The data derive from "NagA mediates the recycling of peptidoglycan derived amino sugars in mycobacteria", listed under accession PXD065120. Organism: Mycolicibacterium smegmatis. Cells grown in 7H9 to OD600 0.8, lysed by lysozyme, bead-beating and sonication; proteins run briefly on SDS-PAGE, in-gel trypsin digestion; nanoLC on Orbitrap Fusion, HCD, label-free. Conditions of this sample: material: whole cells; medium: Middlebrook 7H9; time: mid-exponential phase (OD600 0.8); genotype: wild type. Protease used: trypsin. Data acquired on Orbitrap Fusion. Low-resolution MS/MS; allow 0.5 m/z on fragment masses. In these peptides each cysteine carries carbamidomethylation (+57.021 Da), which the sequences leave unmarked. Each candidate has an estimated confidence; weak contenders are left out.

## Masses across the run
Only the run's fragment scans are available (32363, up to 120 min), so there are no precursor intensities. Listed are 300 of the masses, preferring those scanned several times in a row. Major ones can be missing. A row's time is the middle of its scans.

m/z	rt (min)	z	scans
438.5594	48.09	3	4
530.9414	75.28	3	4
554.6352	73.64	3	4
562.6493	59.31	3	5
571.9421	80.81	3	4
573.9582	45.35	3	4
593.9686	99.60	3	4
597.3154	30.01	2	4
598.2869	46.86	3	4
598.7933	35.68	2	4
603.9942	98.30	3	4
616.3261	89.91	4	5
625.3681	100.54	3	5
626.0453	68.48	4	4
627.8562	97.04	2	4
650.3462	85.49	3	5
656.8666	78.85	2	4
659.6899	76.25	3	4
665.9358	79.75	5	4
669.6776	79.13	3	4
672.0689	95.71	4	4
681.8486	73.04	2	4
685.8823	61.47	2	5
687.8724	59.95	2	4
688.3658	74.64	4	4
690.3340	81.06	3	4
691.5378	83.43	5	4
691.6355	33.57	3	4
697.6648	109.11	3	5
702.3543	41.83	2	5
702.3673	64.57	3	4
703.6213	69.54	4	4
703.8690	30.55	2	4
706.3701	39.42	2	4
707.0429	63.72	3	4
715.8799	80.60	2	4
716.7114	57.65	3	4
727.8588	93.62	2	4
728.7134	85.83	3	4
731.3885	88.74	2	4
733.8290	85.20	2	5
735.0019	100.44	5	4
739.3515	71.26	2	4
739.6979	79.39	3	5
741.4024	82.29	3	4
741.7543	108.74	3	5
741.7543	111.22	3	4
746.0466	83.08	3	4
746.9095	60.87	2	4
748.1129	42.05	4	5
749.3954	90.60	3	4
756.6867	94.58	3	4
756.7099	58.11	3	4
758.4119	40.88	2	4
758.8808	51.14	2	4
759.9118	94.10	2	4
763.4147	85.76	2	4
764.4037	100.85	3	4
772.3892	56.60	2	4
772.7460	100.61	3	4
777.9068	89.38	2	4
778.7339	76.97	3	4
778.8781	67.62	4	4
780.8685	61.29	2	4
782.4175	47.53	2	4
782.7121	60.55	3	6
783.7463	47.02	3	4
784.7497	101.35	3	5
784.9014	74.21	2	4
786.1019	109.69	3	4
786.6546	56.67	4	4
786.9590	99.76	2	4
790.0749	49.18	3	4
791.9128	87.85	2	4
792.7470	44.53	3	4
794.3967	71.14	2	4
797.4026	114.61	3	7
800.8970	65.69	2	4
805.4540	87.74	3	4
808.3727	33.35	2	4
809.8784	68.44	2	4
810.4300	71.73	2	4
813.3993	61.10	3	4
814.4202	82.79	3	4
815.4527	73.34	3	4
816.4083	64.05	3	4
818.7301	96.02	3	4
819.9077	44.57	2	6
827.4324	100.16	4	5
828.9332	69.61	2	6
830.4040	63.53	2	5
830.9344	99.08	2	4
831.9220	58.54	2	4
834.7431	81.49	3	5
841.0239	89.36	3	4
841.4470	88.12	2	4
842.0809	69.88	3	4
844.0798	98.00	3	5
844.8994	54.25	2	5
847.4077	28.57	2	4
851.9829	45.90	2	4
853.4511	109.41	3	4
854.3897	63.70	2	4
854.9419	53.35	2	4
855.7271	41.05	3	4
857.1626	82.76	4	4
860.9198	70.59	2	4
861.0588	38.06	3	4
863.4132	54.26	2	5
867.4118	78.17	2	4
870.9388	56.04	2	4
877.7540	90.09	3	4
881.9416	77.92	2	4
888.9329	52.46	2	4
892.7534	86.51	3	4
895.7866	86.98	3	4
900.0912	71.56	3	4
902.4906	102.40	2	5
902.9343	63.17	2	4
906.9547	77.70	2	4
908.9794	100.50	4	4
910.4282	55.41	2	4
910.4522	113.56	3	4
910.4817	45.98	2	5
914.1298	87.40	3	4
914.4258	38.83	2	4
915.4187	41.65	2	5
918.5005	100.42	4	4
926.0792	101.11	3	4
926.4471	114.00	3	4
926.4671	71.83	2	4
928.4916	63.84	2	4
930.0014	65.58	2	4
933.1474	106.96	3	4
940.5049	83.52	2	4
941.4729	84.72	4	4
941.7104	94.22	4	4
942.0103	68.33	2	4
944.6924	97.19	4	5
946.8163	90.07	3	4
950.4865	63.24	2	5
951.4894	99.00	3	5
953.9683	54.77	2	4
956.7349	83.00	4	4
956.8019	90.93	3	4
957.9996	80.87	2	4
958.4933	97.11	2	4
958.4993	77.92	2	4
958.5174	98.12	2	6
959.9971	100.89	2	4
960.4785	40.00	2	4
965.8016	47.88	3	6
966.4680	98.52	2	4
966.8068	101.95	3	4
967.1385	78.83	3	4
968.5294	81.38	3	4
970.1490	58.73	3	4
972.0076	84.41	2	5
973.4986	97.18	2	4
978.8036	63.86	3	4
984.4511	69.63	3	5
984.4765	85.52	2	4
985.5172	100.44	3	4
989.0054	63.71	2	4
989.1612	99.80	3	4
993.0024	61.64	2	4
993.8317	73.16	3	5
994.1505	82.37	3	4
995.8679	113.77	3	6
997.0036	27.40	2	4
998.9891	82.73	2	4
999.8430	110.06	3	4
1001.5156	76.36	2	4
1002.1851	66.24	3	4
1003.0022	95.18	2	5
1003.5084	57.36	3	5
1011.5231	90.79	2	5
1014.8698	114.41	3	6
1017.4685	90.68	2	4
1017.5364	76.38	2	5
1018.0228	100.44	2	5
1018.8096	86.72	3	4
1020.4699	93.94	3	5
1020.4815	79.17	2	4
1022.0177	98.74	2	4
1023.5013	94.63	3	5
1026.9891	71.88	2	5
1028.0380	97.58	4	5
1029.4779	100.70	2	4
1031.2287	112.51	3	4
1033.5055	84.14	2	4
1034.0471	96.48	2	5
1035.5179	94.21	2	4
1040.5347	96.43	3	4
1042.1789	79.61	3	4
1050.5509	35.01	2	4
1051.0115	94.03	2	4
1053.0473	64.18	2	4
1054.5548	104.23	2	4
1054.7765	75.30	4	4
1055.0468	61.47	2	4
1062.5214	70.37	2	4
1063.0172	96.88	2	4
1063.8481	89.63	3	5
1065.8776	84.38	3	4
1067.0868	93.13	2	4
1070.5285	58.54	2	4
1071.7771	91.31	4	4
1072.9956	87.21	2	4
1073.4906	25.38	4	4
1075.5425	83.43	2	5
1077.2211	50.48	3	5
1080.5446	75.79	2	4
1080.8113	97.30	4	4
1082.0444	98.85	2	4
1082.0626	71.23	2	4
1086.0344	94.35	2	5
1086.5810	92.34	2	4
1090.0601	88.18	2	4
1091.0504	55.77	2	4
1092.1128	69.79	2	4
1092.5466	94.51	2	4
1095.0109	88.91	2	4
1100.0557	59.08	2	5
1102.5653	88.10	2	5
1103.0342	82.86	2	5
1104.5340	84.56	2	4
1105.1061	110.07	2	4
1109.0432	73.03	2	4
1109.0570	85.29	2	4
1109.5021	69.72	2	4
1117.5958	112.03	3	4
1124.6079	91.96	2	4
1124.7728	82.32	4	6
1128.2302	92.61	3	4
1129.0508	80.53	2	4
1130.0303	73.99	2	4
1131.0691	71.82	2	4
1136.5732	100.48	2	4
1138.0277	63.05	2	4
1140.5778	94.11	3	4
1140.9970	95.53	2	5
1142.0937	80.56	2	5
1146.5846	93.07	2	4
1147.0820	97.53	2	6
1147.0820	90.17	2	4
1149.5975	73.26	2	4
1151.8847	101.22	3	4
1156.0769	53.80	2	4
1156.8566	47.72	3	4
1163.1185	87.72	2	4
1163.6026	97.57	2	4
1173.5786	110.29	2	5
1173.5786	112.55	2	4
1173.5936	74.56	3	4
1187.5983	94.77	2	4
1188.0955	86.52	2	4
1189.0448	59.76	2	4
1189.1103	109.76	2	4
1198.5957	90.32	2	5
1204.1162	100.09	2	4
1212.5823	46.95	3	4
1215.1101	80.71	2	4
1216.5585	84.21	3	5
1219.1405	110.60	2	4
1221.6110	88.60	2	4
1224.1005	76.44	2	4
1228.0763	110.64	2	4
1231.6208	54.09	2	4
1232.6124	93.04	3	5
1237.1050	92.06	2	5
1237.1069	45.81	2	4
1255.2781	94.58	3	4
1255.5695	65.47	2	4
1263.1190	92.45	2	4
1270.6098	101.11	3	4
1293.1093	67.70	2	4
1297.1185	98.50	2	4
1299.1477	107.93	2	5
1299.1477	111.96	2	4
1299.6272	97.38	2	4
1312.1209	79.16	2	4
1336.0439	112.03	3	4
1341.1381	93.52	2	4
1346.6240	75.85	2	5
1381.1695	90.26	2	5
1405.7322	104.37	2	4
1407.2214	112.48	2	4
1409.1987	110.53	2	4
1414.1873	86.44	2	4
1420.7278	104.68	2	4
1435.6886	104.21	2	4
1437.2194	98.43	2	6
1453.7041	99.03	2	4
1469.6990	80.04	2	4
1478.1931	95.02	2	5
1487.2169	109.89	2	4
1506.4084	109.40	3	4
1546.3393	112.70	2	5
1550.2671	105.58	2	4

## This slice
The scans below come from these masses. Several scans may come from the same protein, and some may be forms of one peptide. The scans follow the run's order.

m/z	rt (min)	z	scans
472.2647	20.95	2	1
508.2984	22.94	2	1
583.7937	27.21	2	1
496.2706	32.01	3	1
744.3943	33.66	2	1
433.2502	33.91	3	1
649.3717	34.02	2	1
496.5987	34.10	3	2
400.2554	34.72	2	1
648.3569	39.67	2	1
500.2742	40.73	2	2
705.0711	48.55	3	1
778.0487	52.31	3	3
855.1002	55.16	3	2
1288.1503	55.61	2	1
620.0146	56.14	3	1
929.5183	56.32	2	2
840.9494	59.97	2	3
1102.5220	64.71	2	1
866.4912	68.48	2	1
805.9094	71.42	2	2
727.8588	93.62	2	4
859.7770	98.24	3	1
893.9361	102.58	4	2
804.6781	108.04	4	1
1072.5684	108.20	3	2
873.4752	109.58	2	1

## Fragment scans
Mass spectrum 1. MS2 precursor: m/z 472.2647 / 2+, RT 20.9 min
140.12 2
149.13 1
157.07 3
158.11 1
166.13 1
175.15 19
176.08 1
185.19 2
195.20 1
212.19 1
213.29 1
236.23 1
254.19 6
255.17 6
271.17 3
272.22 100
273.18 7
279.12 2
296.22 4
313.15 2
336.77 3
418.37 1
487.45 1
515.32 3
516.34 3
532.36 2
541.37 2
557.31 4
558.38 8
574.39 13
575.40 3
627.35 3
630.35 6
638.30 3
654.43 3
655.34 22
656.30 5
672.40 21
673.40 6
Annotation: 175.15 [y1], 272.22 [y2], 313.15 [b2], 557.31 [b4], 672.40 [b5], 157.07 [y1-H2O], 254.19 [y2-H2O], 516.34 [y4-H2O], 296.22 [b2-NH3], 654.43 [b5-H2O], 655.34 [b5-NH3], 656.30 [b5-NH3 iso1], 673.40 [b5 iso1]
Hits: {"RRPFDPR": "good, 95%"}

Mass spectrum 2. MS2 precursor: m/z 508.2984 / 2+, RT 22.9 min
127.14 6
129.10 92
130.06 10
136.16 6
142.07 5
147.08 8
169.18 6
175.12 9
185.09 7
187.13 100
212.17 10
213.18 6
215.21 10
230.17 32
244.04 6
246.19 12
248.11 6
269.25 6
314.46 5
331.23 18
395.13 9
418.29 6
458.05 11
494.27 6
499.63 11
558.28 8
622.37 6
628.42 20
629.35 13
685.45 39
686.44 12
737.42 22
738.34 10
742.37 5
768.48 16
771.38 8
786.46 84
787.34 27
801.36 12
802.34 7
Annotation: 175.12 [y1], 418.29 [y4], 628.42 [y6], 685.45 [y7], 786.46 [y8], 458.05 [y9++], 230.17 [b2], 742.37 [b8], 768.48 [y8-H2O], 212.17 [b2-H2O], 331.23 [b3 or y3], 499.63 [prec-H2O++], 686.44 [y7 iso1], 787.34 [y8 iso1]
Hits: {"TKTGPLSGVR": "firm, 99%"}

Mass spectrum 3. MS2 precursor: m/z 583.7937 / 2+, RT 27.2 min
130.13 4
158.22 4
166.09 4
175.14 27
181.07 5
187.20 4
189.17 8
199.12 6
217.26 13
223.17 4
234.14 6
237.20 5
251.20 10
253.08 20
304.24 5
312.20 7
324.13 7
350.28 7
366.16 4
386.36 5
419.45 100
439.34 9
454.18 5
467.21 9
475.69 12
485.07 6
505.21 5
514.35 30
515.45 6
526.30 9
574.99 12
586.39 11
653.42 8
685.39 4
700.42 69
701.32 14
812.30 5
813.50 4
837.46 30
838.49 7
Annotation: 175.14 [y1], 304.24 [y2], 514.35 [y4], 700.42 [y6], 837.46 [y7], 419.45 [y7++], 475.69 [y8++], 526.30 [y9++], 217.26 [b2], 467.21 [b4], 653.42 [b6], 158.22 [y1-NH3], 199.12 [b2-H2O], 312.20 [b3-H2O], 189.17 [a2], 439.34 [a4], 574.99 [prec-H2O++], 515.45 [y4 iso1], 701.32 [y6 iso1], 838.49 [y7 iso1]
Hits: {"DTLHDAPIER": "firm, 99%"}

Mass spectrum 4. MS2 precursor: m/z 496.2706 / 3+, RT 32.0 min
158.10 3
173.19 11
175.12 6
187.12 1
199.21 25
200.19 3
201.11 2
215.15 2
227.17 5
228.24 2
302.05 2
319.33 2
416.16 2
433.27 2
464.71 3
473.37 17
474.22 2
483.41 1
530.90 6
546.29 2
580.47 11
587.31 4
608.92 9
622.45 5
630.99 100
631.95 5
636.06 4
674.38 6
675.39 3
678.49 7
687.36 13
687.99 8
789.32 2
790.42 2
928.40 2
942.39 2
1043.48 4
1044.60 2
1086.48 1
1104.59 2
Annotation: 175.12 [y1], 433.27 [y4], 674.38 [y6], 789.32 [y7], 473.37 [y8++], 530.90 [y9++], 580.47 [y10++], 630.99 [y11++], 687.36 [y12++], 227.17 [b2], 158.10 [y1-NH3], 215.15 [y2-NH3], 1043.48 [y9-NH3], 678.49 [y12-H2O++], 199.21 [a2], 1044.60 [y9-NH3 iso1]
Hits: {"IITVDRDQLNSGR": "firm, 99%"}

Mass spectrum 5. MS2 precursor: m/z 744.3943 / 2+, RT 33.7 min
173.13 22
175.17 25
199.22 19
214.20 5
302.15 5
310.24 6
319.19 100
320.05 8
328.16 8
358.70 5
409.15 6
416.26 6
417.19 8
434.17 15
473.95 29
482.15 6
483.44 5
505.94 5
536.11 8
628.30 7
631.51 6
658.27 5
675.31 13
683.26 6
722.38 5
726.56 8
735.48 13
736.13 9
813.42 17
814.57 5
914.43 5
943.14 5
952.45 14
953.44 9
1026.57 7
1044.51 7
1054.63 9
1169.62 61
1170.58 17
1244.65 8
Annotation: 175.17 [y1], 319.19 [y3], 434.17 [y4], 675.31 [y6], 473.95 [y8++], 631.51 [y11++], 328.16 [b3], 813.42 [b7], 1054.63 [b9], 1169.62 [b10], 214.20 [y2-H2O], 302.15 [y3-NH3], 416.26 [y4-H2O], 417.19 [y4-NH3], 658.27 [y6-NH3], 1044.51 [y9-NH3], 1244.65 [y11-NH3], 310.24 [b3-H2O], 409.15 [b4-H2O], 199.22 [a2], 1026.57 [a9], 735.48 [prec-H2O++], 814.57 [b7 iso1], 1170.58 [b10 iso1]
Hits: {"IITVDRDQLN(+0.98)SGR": "firm, 99%"}

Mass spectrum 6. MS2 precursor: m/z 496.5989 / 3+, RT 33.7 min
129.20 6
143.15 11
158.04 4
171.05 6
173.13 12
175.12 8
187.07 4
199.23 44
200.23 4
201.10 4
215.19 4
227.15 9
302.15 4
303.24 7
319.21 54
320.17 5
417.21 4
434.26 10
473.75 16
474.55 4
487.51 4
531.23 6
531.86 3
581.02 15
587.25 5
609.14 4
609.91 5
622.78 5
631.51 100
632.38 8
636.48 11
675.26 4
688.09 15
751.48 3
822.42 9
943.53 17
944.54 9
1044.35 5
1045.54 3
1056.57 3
The same neutral mass as scan 5, in a different charge state and at about the same time. The peaks in common include scan 5's y1, y3, y4, y6, y8++ and y11++.
Annotation: 175.12 [y1], 319.21 [y3], 434.26 [y4], 675.26 [y6], 473.75 [y8++], 531.23 [y9++], 581.02 [y10++], 631.51 [y11++], 688.09 [y12++], 227.15 [b2], 158.04 [y1-NH3], 215.19 [y2-NH3], 302.15 [y3-NH3], 417.21 [y4-NH3], 199.23 [a2]
Hits: {"IITVDRDQLN(+0.98)SGR": "good, 95%"}

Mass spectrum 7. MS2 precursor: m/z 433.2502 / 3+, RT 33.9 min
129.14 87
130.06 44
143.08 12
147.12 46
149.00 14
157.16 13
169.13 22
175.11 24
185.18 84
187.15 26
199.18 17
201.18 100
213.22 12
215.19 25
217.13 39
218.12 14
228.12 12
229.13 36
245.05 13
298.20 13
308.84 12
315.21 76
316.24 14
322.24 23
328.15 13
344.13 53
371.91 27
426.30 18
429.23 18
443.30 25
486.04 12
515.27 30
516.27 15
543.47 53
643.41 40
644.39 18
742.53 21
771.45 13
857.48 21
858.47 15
Annotation: 147.12 [y1], 218.12 [y2], 315.21 [y3], 515.27 [y5], 643.41 [y6], 322.24 [y6++], 215.19 [y6+++], 742.53 [y7], 371.91 [y7++], 857.48 [y8], 429.23 [y8++], 486.04 [y9++], 543.47 [y10++], 213.22 [b2], 328.15 [b3], 129.14 [y1-H2O], 298.20 [y3-NH3], 426.30 [y4-H2O], 185.18 [a2], 644.39 [y6 iso1], 858.47 [y8 iso1]
Hits: {"IVDLDVKAEPAK": "firm, 99%"}

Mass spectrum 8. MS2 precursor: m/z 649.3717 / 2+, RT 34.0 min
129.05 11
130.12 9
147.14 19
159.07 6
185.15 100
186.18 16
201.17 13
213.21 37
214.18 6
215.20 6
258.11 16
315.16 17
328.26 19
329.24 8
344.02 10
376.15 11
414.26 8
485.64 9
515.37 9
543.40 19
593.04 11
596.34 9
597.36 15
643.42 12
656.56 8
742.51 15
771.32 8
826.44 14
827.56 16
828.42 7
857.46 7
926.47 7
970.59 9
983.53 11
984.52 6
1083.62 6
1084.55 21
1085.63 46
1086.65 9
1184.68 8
Same neutral mass as scan 7, at another charge and at about the same time. Recurring here: scan 7's b3, y1, y3, y5, y6, y7, y8 and y10++.
Annotation: 147.14 [y1], 315.16 [y3], 515.37 [y5], 643.42 [y6], 742.51 [y7], 857.46 [y8], 970.59 [y9], 1085.63 [y10], 543.40 [y10++], 1184.68 [y11], 593.04 [y11++], 213.21 [b2], 328.26 [b3], 983.53 [b9], 129.05 [y1-H2O], 201.17 [y2-NH3], 185.15 [a2], 984.52 [b9 iso1], 1086.65 [y10 iso1]
Hits: {"IVDLDVKAEPAK": "firm, 99%"}

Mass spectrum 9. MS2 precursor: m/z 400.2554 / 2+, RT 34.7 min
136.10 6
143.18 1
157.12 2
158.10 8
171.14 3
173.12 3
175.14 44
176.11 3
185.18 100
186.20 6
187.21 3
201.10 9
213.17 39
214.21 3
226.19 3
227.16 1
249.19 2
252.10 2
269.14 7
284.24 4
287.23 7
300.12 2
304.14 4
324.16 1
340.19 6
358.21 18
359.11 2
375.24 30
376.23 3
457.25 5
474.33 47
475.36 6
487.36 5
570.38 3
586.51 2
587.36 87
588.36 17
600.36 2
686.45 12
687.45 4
Annotation: 175.14 [y1], 304.14 [y2], 375.24 [y3], 474.33 [y4], 587.36 [y5], 686.45 [y6], 213.17 [b2], 157.12 [y1-H2O], 158.10 [y1-NH3], 287.23 [y2-NH3], 358.21 [y3-NH3], 457.25 [y4-NH3], 570.38 [y5-NH3], 185.18 [a2], 359.11 [y3-NH3 iso1], 376.23 [y3 iso1], 475.36 [y4 iso1], 588.36 [y5 iso1], 687.45 [y6 iso1]
Hits: {"LVIVAER": "firm, 99%"}

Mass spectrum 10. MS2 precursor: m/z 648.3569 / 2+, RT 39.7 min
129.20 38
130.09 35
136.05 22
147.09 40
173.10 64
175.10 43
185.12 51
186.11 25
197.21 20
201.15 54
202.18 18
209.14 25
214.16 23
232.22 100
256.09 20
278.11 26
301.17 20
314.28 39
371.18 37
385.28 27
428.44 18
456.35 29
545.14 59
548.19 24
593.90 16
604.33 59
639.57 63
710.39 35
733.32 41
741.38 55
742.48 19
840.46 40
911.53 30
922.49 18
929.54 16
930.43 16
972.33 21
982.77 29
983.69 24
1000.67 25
Annotation: 175.10 [y1], 232.22 [y2], 604.33 [y6], 741.38 [y7], 371.18 [y7++], 840.46 [y8], 911.53 [y9], 201.15 [b2], 314.28 [b3], 385.28 [b4], 456.35 [b5], 214.16 [y2-H2O], 173.10 [a2], 639.57 [prec-H2O++], 742.48 [y7 iso1]
Hits: {"SILAAVHGTVDGR": "firm, 99%"}

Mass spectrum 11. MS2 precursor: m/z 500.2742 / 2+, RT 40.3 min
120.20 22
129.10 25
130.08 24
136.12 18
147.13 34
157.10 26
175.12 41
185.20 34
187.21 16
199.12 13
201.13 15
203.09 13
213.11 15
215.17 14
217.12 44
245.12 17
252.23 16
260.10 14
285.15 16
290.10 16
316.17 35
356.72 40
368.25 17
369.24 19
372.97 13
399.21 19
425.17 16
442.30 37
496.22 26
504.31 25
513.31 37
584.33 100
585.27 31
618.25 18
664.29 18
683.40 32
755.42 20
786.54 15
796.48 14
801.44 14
Annotation: 147.13 [y1], 260.10 [y2], 504.31 [y4], 618.25 [y5], 755.42 [y6], 245.12 [b2], 496.22 [b4], 129.10 [y1-H2O], 217.12 [a2], 120.20 [immonium F]
Hits: {"PFHNPFIK": "firm, 99%"}

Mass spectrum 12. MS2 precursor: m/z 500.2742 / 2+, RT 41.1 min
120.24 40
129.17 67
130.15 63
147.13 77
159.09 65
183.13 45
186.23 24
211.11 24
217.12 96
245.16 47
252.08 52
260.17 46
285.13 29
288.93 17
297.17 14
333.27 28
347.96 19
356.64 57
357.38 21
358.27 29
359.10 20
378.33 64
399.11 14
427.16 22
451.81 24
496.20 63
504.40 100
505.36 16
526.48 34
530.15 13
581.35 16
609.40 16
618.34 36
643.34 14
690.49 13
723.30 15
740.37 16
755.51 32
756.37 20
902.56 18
Same precursor as scan 11. The peaks in common include that scan's b2, b4, y1, y2, y4, y5 and y6.
Annotation: 147.13 [y1], 260.17 [y2], 504.40 [y4], 618.34 [y5], 755.51 [y6], 378.33 [y6++], 902.56 [y7], 451.81 [y7++], 245.16 [b2], 496.20 [b4], 297.17 [b5++], 740.37 [b6], 129.17 [y1-H2O], 723.30 [b6-NH3], 217.12 [a2], 120.24 [immonium F], 505.36 [y4 iso1], 756.37 [y6 iso1]
Hits: {"PFHNPFIK": "firm, 99%"}

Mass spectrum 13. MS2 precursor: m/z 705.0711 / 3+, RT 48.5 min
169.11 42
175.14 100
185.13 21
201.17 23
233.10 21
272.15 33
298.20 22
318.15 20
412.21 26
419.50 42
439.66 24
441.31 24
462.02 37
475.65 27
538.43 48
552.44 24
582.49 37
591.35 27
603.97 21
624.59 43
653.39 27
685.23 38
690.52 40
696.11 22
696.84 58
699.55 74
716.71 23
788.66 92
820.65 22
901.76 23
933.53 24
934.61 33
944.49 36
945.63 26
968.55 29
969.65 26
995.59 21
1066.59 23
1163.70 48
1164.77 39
Annotation: 175.14 [y1], 538.43 [y4], 653.39 [y5], 995.59 [y8], 1066.59 [y9], 1163.70 [y10], 582.49 [y10++], 412.21 [b3], 419.50 [b8++], 475.65 [b9++], 624.59 [b12++], 788.66 [b15++], 901.76 [b17++], 1164.77 [y10 iso1]
Hits: {"VRRPGGLTLPAENVDLLHR": "firm, 99%"}

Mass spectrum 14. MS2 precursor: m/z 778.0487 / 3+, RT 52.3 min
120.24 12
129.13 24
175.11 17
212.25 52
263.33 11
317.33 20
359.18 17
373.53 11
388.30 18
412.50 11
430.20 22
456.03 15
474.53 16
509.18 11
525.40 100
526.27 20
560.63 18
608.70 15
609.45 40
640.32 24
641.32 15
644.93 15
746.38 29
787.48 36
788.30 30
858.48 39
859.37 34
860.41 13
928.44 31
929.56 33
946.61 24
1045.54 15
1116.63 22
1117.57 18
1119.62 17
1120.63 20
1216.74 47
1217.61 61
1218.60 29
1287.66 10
Annotation: 175.11 [y1], 317.33 [y3], 388.30 [y4], 525.40 [y5], 263.33 [y5++], 640.32 [y6], 787.48 [y7], 858.48 [y8], 1119.62 [y10], 560.63 [y10++], 1216.74 [y11], 608.70 [y11++], 1287.66 [y12], 746.38 [b8], 946.61 [b10], 1045.54 [b11], 1116.63 [b12], 928.44 [b10-H2O], 929.56 [b10-NH3], 120.24 [immonium F], 526.27 [y5 iso1], 1117.57 [b12 iso1]
Hits: {"KEGDTGGTISVAPNFAFDHAAAR": "firm, 99%"}

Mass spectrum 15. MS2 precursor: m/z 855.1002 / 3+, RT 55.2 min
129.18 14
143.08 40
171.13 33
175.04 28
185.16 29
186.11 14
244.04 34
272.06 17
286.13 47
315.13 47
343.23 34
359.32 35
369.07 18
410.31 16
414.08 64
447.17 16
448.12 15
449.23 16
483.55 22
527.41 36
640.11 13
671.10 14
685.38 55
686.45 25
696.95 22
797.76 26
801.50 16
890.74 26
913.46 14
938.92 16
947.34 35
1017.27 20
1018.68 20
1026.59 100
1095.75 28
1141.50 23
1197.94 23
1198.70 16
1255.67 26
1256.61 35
Annotation: 175.04 [y1], 359.32 [y3], 527.41 [y5], 315.13 [y6++], 685.38 [y7], 343.23 [y7++], 913.46 [y9], 1141.50 [y11], 1255.67 [y13], 696.95 [y14++], 797.76 [y16++], 890.74 [y18++], 947.34 [y19++], 171.13 [b2], 286.13 [b3], 414.08 [b5], 671.10 [b8], 1017.27 [y21-H2O++], 143.08 [a2], 686.45 [y7 iso1]
Hits: {"AVDAGVSAISVSNHGGNNLDGTPAAIR": "firm, 99%"}

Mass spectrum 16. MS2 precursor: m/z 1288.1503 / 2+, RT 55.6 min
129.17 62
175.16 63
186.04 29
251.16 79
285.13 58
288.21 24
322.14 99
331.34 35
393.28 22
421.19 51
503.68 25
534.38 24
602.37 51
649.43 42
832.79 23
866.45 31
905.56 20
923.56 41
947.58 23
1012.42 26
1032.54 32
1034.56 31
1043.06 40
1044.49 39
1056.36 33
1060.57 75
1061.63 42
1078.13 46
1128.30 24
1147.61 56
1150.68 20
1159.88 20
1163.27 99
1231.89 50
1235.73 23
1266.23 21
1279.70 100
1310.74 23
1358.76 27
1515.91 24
Annotation: 175.16 [y1], 331.34 [y3], 602.37 [y6], 1034.56 [y10], 1147.61 [y11], 1515.91 [y15], 1078.13 [y20++], 1163.27 [y22++], 1231.89 [y23++], 251.16 [b2], 322.14 [b3], 421.19 [b4], 534.38 [b5], 649.43 [b6], 923.56 [b8], 1060.57 [b9], 905.56 [b8-H2O], 393.28 [a4], 1032.54 [a9], 1061.63 [b9 iso1]
Hits: {"LHAVLDNCHPSAILTTTEAAEGVR": "firm, 99%"}

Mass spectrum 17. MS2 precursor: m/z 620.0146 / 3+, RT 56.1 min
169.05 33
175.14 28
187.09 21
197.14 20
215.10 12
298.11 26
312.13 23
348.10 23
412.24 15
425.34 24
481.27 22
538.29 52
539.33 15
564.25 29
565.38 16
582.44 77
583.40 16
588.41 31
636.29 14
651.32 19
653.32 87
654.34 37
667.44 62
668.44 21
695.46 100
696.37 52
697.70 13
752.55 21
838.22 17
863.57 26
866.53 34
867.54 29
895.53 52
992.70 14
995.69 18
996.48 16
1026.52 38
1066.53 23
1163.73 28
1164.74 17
Against scan 13, this peptide measures about 255.17 Da lighter. The peaks in common include scan 13's y1, y4, y5, y8, y9 and y10. Moved by the same mass, divided by the ion's charge: scan 13's b9++ to 348.10 (b7++ here).
Annotation: 175.14 [y1], 312.13 [y2], 425.34 [y3], 538.29 [y4], 653.32 [y5], 752.55 [y6], 866.53 [y7], 995.69 [y8], 1066.53 [y9], 1163.73 [y10], 481.27 [b5], 695.46 [b7], 348.10 [b7++], 863.57 [b9], 992.70 [b10], 636.29 [y5-NH3], 564.25 [b6-H2O], 582.44 [b6 or y10++], 539.33 [y4 iso1], 654.34 [y5 iso1], 696.37 [b7 iso1], 1164.74 [y10 iso1]
Hits: {"RPGGLTLPAENVDLLHR": "firm, 99%"}

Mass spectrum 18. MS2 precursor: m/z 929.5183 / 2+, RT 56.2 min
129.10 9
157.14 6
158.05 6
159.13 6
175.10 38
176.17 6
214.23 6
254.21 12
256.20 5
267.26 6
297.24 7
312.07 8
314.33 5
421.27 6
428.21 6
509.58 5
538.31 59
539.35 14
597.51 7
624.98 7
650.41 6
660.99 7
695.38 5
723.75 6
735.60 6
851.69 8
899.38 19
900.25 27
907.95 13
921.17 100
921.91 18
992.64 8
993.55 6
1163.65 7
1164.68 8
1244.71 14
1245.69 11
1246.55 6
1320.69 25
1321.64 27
Same neutral mass as scan 17, at another charge and at about the same time. Shared peaks include scan 17's b7, b10, y1, y2, y4 and y10.
Annotation: 175.10 [y1], 312.07 [y2], 538.31 [y4], 1163.65 [y10], 851.69 [y16++], 254.21 [b2], 695.38 [b7], 992.64 [b10], 1320.69 [b13], 660.99 [b13++], 157.14 [y1-H2O], 158.05 [y1-NH3], 129.10 [a1], 539.35 [y4 iso1], 993.55 [b10 iso1]
Hits: {"RPGGLTLPAENVDLLHR": "good, 90%"}

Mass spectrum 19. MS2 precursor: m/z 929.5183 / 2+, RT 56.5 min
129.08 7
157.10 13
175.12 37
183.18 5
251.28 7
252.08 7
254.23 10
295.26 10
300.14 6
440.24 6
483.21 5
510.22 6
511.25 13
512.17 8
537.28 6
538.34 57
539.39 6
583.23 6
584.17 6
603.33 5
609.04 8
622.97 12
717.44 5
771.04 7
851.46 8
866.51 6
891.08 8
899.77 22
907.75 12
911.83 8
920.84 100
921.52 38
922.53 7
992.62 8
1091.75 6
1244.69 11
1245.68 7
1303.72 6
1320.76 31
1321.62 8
Same precursor as scan 18 and at about the same time. Recurring here: scan 18's b2, b10, b13, y1, y4 and y16++.
Annotation: 175.12 [y1], 538.34 [y4], 866.51 [y7], 851.46 [y16++], 254.23 [b2], 992.62 [b10], 1320.76 [b13], 717.44 [b14++], 157.10 [y1-H2O], 295.26 [y2-NH3], 1303.72 [b13-NH3], 129.08 [a1], 920.84 [prec-H2O++], 539.39 [y4 iso1], 1321.62 [b13 iso1]
Hits: {"RPGGLTLPAENVDLLHR": "good, 90%"}

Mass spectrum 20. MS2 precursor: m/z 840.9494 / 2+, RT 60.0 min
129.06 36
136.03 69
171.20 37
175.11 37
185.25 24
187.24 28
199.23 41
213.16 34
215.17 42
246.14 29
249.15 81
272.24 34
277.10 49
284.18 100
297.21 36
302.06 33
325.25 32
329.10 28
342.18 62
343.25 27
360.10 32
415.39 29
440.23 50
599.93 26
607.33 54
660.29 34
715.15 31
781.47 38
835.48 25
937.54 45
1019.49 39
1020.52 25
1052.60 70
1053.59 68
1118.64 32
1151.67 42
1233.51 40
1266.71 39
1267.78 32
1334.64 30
Annotation: 175.11 [y1], 272.24 [y2], 343.25 [y3], 440.23 [y4], 781.47 [y8], 937.54 [y10], 1052.60 [y11], 1151.67 [y12], 1266.71 [y13], 415.39 [b4], 325.25 [y3-H2O], 171.20 [b2-H2O], 284.18 [b3-H2O], 1267.78 [y13 iso1]
Hits: {"STLIDVDGVAQAAPAPR": "firm, 99%"}

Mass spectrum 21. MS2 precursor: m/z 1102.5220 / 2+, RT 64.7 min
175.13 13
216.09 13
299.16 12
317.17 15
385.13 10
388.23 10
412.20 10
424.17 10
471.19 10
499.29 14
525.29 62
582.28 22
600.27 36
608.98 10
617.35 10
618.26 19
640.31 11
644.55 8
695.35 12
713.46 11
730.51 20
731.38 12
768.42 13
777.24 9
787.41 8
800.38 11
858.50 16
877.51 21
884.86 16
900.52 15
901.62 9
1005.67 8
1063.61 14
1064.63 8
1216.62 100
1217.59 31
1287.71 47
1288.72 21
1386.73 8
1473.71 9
Relative to scan 14, this peptide measures about 128.09 Da lighter. Shared peaks include scan 14's y4, y5, y6, y7, y8, y11, y11++ and y12. Shifted by that mass: that scan's b8 to 618.26 (b7 here).
Annotation: 175.13 [y1], 317.17 [y3], 388.23 [y4], 525.29 [y5], 640.31 [y6], 787.41 [y7], 858.50 [y8], 1005.67 [y9], 1216.62 [y11], 608.98 [y11++], 1287.71 [y12], 644.55 [y12++], 1386.73 [y13], 1473.71 [y14], 618.26 [b7], 731.38 [b8], 299.16 [y3-H2O], 385.13 [b4-H2O], 499.29 [b6-H2O], 600.27 [b7-H2O], 713.46 [b8-H2O], 800.38 [b9-H2O], 1217.59 [y11 iso1], 1288.72 [y12 iso1]
Hits: {"EGDTGGTISVAPNFAFDHAAAR": "firm, 99%"}

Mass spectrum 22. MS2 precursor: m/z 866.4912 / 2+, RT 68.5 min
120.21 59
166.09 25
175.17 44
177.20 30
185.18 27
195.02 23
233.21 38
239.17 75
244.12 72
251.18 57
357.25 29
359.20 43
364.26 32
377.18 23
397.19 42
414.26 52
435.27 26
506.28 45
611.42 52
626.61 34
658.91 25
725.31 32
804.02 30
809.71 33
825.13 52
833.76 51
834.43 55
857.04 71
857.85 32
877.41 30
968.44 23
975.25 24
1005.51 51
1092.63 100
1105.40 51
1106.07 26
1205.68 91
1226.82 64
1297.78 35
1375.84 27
Annotation: 175.17 [y1], 1226.82 [y11], 1297.78 [y12], 251.18 [b2], 364.26 [b3], 435.27 [b4], 506.28 [b5], 233.21 [b2-H2O], 857.04 [prec-H2O++]
Hits: {"LHLAAPILAVSEQDVR": "good, 90%"}

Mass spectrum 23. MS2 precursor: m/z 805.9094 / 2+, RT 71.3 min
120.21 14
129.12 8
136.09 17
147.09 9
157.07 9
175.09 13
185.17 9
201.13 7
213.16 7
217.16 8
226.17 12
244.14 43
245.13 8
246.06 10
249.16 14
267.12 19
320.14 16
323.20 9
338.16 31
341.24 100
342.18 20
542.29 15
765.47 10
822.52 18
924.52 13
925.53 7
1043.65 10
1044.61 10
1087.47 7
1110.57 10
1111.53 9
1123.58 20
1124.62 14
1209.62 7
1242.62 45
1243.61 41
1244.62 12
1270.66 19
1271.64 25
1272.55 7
Annotation: 147.09 [y1], 244.14 [y2], 341.24 [y3], 765.47 [b6], 822.52 [b7], 1123.58 [b10], 1270.66 [b11], 226.17 [y2-H2O], 323.20 [y3-H2O], 1242.62 [a11], 120.21 [immonium F], 1124.62 [b10 iso1]
Hits: {"RFNEAFGPFGFPPK": "good, 90%"}

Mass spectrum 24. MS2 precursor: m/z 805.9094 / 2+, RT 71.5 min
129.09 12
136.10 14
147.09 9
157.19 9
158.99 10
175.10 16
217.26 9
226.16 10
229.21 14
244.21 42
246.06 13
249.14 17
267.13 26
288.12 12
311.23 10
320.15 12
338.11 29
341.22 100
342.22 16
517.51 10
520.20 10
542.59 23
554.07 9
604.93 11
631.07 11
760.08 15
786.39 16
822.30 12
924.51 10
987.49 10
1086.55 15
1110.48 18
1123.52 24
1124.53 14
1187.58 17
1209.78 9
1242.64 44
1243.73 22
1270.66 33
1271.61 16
The same precursor as scan 23 and at about the same time. Shared peaks include that scan's b7, b10, b11, y1, y2 and y3.
Annotation: 147.09 [y1], 244.21 [y2], 341.22 [y3], 822.30 [b7], 1123.52 [b10], 1270.66 [b11], 226.16 [y2-H2O], 1242.64 [a11], 129.09 [a1 or y1-H2O], 1124.53 [b10 iso1], 1271.61 [b11 iso1]
Hits: {"RFNEAFGPFGFPPK": "good, 90%"}

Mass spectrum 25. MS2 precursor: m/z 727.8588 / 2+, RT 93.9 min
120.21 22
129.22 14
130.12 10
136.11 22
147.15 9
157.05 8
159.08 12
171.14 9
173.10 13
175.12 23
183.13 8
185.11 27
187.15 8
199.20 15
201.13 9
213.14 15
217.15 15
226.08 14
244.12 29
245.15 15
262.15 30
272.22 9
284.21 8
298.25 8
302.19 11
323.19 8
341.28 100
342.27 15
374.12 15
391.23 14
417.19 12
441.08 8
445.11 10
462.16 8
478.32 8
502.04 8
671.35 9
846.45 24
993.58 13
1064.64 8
Annotation: 147.15 [y1], 341.28 [y3], 846.45 [y8], 993.58 [y9], 1064.64 [y10], 262.15 [b2], 391.23 [b3], 462.16 [b4], 129.22 [y1-H2O], 323.19 [y3-H2O], 374.12 [b3-NH3], 445.11 [b4-NH3], 244.12 [b2-H2O or y2]
Hits: {"FNEAFGPFGFPPK": "firm, 99%"}

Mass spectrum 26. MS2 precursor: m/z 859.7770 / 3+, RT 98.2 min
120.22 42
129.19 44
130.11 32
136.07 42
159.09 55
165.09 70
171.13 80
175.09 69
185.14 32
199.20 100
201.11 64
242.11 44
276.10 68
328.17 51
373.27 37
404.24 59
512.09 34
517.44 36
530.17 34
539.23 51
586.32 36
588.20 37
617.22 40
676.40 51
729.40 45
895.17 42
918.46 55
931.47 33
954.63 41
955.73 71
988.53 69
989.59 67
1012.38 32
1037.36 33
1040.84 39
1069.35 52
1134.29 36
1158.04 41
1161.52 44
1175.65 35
Annotation: 175.09 [y1], 373.27 [y3], 729.40 [y7], 931.47 [y9], 1175.65 [y11], 586.32 [y17+++], 955.73 [y19++], 1012.38 [y20++], 1040.84 [y21++], 1069.35 [y22++], 199.20 [b2], 328.17 [b3], 171.13 [a2]
Hits: {"VVELGGIGPGPHAAM(+15.99)MLSDLGADVVR": "fair, 75%", "VVELGGIGPGPHAAMM(+15.99)LSDLGADVVR": "speculative, 15%"}

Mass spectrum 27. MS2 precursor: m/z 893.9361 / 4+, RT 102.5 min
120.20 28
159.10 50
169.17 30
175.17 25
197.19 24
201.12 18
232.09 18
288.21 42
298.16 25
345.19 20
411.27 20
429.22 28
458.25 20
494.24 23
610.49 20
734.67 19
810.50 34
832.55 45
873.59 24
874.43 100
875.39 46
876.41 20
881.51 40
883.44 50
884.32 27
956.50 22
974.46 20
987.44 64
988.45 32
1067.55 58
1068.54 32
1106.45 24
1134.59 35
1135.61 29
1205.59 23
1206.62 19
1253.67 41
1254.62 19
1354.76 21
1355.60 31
Annotation: 175.17 [y1], 288.21 [y2], 610.49 [y5], 810.50 [y7], 881.51 [y8], 1067.55 [y10], 1253.67 [y11], 1354.76 [y12], 734.67 [y13++], 832.55 [y15++], 883.44 [y16++], 458.25 [b4], 874.43 [b7], 987.44 [b8], 494.24 [b8++], 1134.59 [b9], 1205.59 [b10], 120.20 [immonium F], 159.10 [immonium W], 875.39 [b7 iso1], 988.45 [b8 iso1], 1068.54 [y10 iso1], 1135.61 [b9 iso1], 1206.62 [b10 iso1], 1254.62 [y11 iso1]
Hits: {"TRAEWTEIFAGTDACVTPVLTWGEAAENAHLR": "firm, 99%"}

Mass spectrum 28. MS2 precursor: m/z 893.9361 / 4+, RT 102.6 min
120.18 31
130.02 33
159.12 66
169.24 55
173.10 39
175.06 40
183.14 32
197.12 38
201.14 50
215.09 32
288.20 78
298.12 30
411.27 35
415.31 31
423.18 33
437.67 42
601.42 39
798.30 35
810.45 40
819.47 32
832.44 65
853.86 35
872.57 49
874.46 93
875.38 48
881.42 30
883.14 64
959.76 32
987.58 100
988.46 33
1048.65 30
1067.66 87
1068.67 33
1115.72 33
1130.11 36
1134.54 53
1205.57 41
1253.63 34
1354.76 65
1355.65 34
The same precursor as scan 27 and at about the same time. Recurring here: that scan's y2, y7, y8, y10, y11, y12, y15++ and y16++.
Annotation: 175.06 [y1], 288.20 [y2], 810.45 [y7], 881.42 [y8], 1067.66 [y10], 1253.63 [y11], 1354.76 [y12], 832.44 [y15++], 883.14 [y16++], 874.46 [b7], 437.67 [b7++], 987.58 [b8], 1134.54 [b9], 1205.57 [b10], 120.18 [immonium F], 159.12 [immonium W], 875.38 [b7 iso1], 988.46 [b8 iso1], 1068.67 [y10 iso1], 1355.65 [y12 iso1]
Hits: {"TRAEWTEIFAGTDACVTPVLTWGEAAENAHLR": "good, 90%"}

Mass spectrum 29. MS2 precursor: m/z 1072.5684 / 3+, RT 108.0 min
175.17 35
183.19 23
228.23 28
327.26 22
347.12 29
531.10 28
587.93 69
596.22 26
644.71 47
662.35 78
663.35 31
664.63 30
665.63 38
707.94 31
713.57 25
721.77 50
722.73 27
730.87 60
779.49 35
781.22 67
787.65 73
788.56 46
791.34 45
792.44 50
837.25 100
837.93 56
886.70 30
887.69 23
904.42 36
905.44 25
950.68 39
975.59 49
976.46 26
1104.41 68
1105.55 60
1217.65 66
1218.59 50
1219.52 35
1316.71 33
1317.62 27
Annotation: 175.17 [y1], 347.12 [y3], 662.35 [y6], 791.34 [y7], 904.42 [y8], 975.59 [y9], 1104.41 [y10], 1217.65 [y11], 1316.71 [y12], 596.22 [b6], 531.10 [b10++], 587.93 [b11++], 644.71 [b12++], 787.65 [b15++], 837.25 [b16++], 886.70 [b17++], 950.68 [b18++], 183.19 [a2], 663.35 [y6 iso1], 905.44 [y8 iso1], 976.46 [y9 iso1], 1105.55 [y10 iso1], 1218.59 [y11 iso1], 1317.62 [y12 iso1]
Hits: {"IPTGVQITHLNLATNVVQVIEALEGEEGDR": "firm, 99%"}

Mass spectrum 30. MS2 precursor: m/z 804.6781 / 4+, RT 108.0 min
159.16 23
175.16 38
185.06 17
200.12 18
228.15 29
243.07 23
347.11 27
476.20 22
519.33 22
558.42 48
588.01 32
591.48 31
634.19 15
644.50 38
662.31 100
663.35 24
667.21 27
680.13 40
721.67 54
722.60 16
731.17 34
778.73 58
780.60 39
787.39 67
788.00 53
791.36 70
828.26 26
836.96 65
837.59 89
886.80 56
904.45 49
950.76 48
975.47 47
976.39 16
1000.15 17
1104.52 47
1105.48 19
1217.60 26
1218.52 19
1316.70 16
The same neutral mass as scan 29, in a different charge state and at about the same time. Shared peaks include scan 29's y3, y6, y7, y8, y9, y10, y11 and y12.
Annotation: 175.16 [y1], 347.11 [y3], 476.20 [y4], 662.31 [y6], 791.36 [y7], 904.45 [y8], 975.47 [y9], 1104.52 [y10], 1217.60 [y11], 1316.70 [y12], 185.06 [b4++], 588.01 [b11++], 644.50 [b12++], 680.13 [b13++], 787.39 [b15++], 836.96 [b16++], 886.80 [b17++], 950.76 [b18++], 1000.15 [b19++], 828.26 [b16-H2O++], 663.35 [y6 iso1], 976.39 [y9 iso1], 1105.48 [y10 iso1], 1218.52 [y11 iso1]
Hits: {"IPTGVQITHLNLATNVVQVIEALEGEEGDR": "firm, 99%"}

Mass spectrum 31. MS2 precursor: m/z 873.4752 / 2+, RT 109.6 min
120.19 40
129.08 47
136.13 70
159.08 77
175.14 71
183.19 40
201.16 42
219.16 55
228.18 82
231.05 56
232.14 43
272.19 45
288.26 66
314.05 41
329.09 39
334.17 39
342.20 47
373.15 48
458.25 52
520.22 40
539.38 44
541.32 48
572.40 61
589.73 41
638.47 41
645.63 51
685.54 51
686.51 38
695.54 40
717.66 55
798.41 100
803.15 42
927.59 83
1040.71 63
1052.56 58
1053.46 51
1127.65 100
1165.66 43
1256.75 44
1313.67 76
Annotation: 175.14 [y1], 288.26 [y2], 458.25 [y4], 572.40 [y5], 685.54 [y6], 798.41 [y7], 927.59 [y8], 1040.71 [y9], 1127.65 [y10], 1256.75 [y11], 129.08 [b2], 228.18 [b3], 120.19 [immonium F]
Hits: {"GAVFDESLELLNAVLR": "firm, 99%"}

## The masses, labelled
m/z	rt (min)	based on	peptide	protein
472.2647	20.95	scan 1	RRPFDPR	rmt4
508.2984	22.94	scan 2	TKTGPLSGVR	far
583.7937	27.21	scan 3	DTLHDAPIER	rmt4
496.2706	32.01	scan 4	IITVDRDQLNSGR	fadD32
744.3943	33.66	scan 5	IITVDRDQLN(+0.98)SGR	fadD32
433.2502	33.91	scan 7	IVDLDVKAEPAK	far
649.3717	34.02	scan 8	IVDLDVKAEPAK	far
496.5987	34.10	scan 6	IITVDRDQLN(+0.98)SGR	fadD32
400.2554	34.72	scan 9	LVIVAER	fadD32
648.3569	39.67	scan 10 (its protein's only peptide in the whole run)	SILAAVHGTVDGR	Long-chain-fatty-acid--CoA ligase FadD13 (I7GA92) (rests on one peptide)
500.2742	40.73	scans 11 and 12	PFHNPFIK	fadD32
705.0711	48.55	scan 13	VRRPGGLTLPAENVDLLHR	far
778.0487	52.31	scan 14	KEGDTGGTISVAPNFAFDHAAAR	fadD32
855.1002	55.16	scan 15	AVDAGVSAISVSNHGGNNLDGTPAAIR	mftD
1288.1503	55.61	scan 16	LHAVLDNCHPSAILTTTEAAEGVR	fadD32
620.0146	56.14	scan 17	RPGGLTLPAENVDLLHR	far
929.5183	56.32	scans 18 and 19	RPGGLTLPAENVDLLHR	far
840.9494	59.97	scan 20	STLIDVDGVAQAAPAPR	far
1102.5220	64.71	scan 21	EGDTGGTISVAPNFAFDHAAAR	fadD32
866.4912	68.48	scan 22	LHLAAPILAVSEQDVR	rmt4
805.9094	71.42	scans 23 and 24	RFNEAFGPFGFPPK	fadD32
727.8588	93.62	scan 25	FNEAFGPFGFPPK	fadD32
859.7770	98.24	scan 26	VVELGGIGPGPHAAM(+15.99)MLSDLGADVVR (site uncertain)	far
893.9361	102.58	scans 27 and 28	TRAEWTEIFAGTDACVTPVLTWGEAAENAHLR	far
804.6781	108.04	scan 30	IPTGVQITHLNLATNVVQVIEALEGEEGDR	fadD32
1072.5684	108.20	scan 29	IPTGVQITHLNLATNVVQVIEALEGEEGDR	fadD32
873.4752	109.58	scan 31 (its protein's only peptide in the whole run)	GAVFDESLELLNAVLR	Luciferase-like domain-containing protein (A0QY59) (rests on one peptide)

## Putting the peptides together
- Scans 1, 3 and 22: 3 peptides of Rmt4 (rmt4, Q2YHI1). These scans cover residues 49-55, 148-163 and 185-194 of its 266 residues.
- Scans 2, 7, 8, 13, 17, 18, 19, 20, 26, 27 and 28: 7 peptides of Alpha-methylacyl-CoA racemase (far, I7G8P8). These scans cover residues 2-56, 60-71, 285-316 and 319-335 of its 360 residues.
- Scans 4, 5, 6, 9, 11, 12, 14, 16, 21, 23, 24, 25, 29 and 30: 9 peptides of Long-chain-fatty-acid--AMP ligase FadD32 (fadD32, A0R618). These scans cover residues 2-9, 119-142, 193-222, 270-292, 324-337, 363-375 and 549-555 of its 630 residues.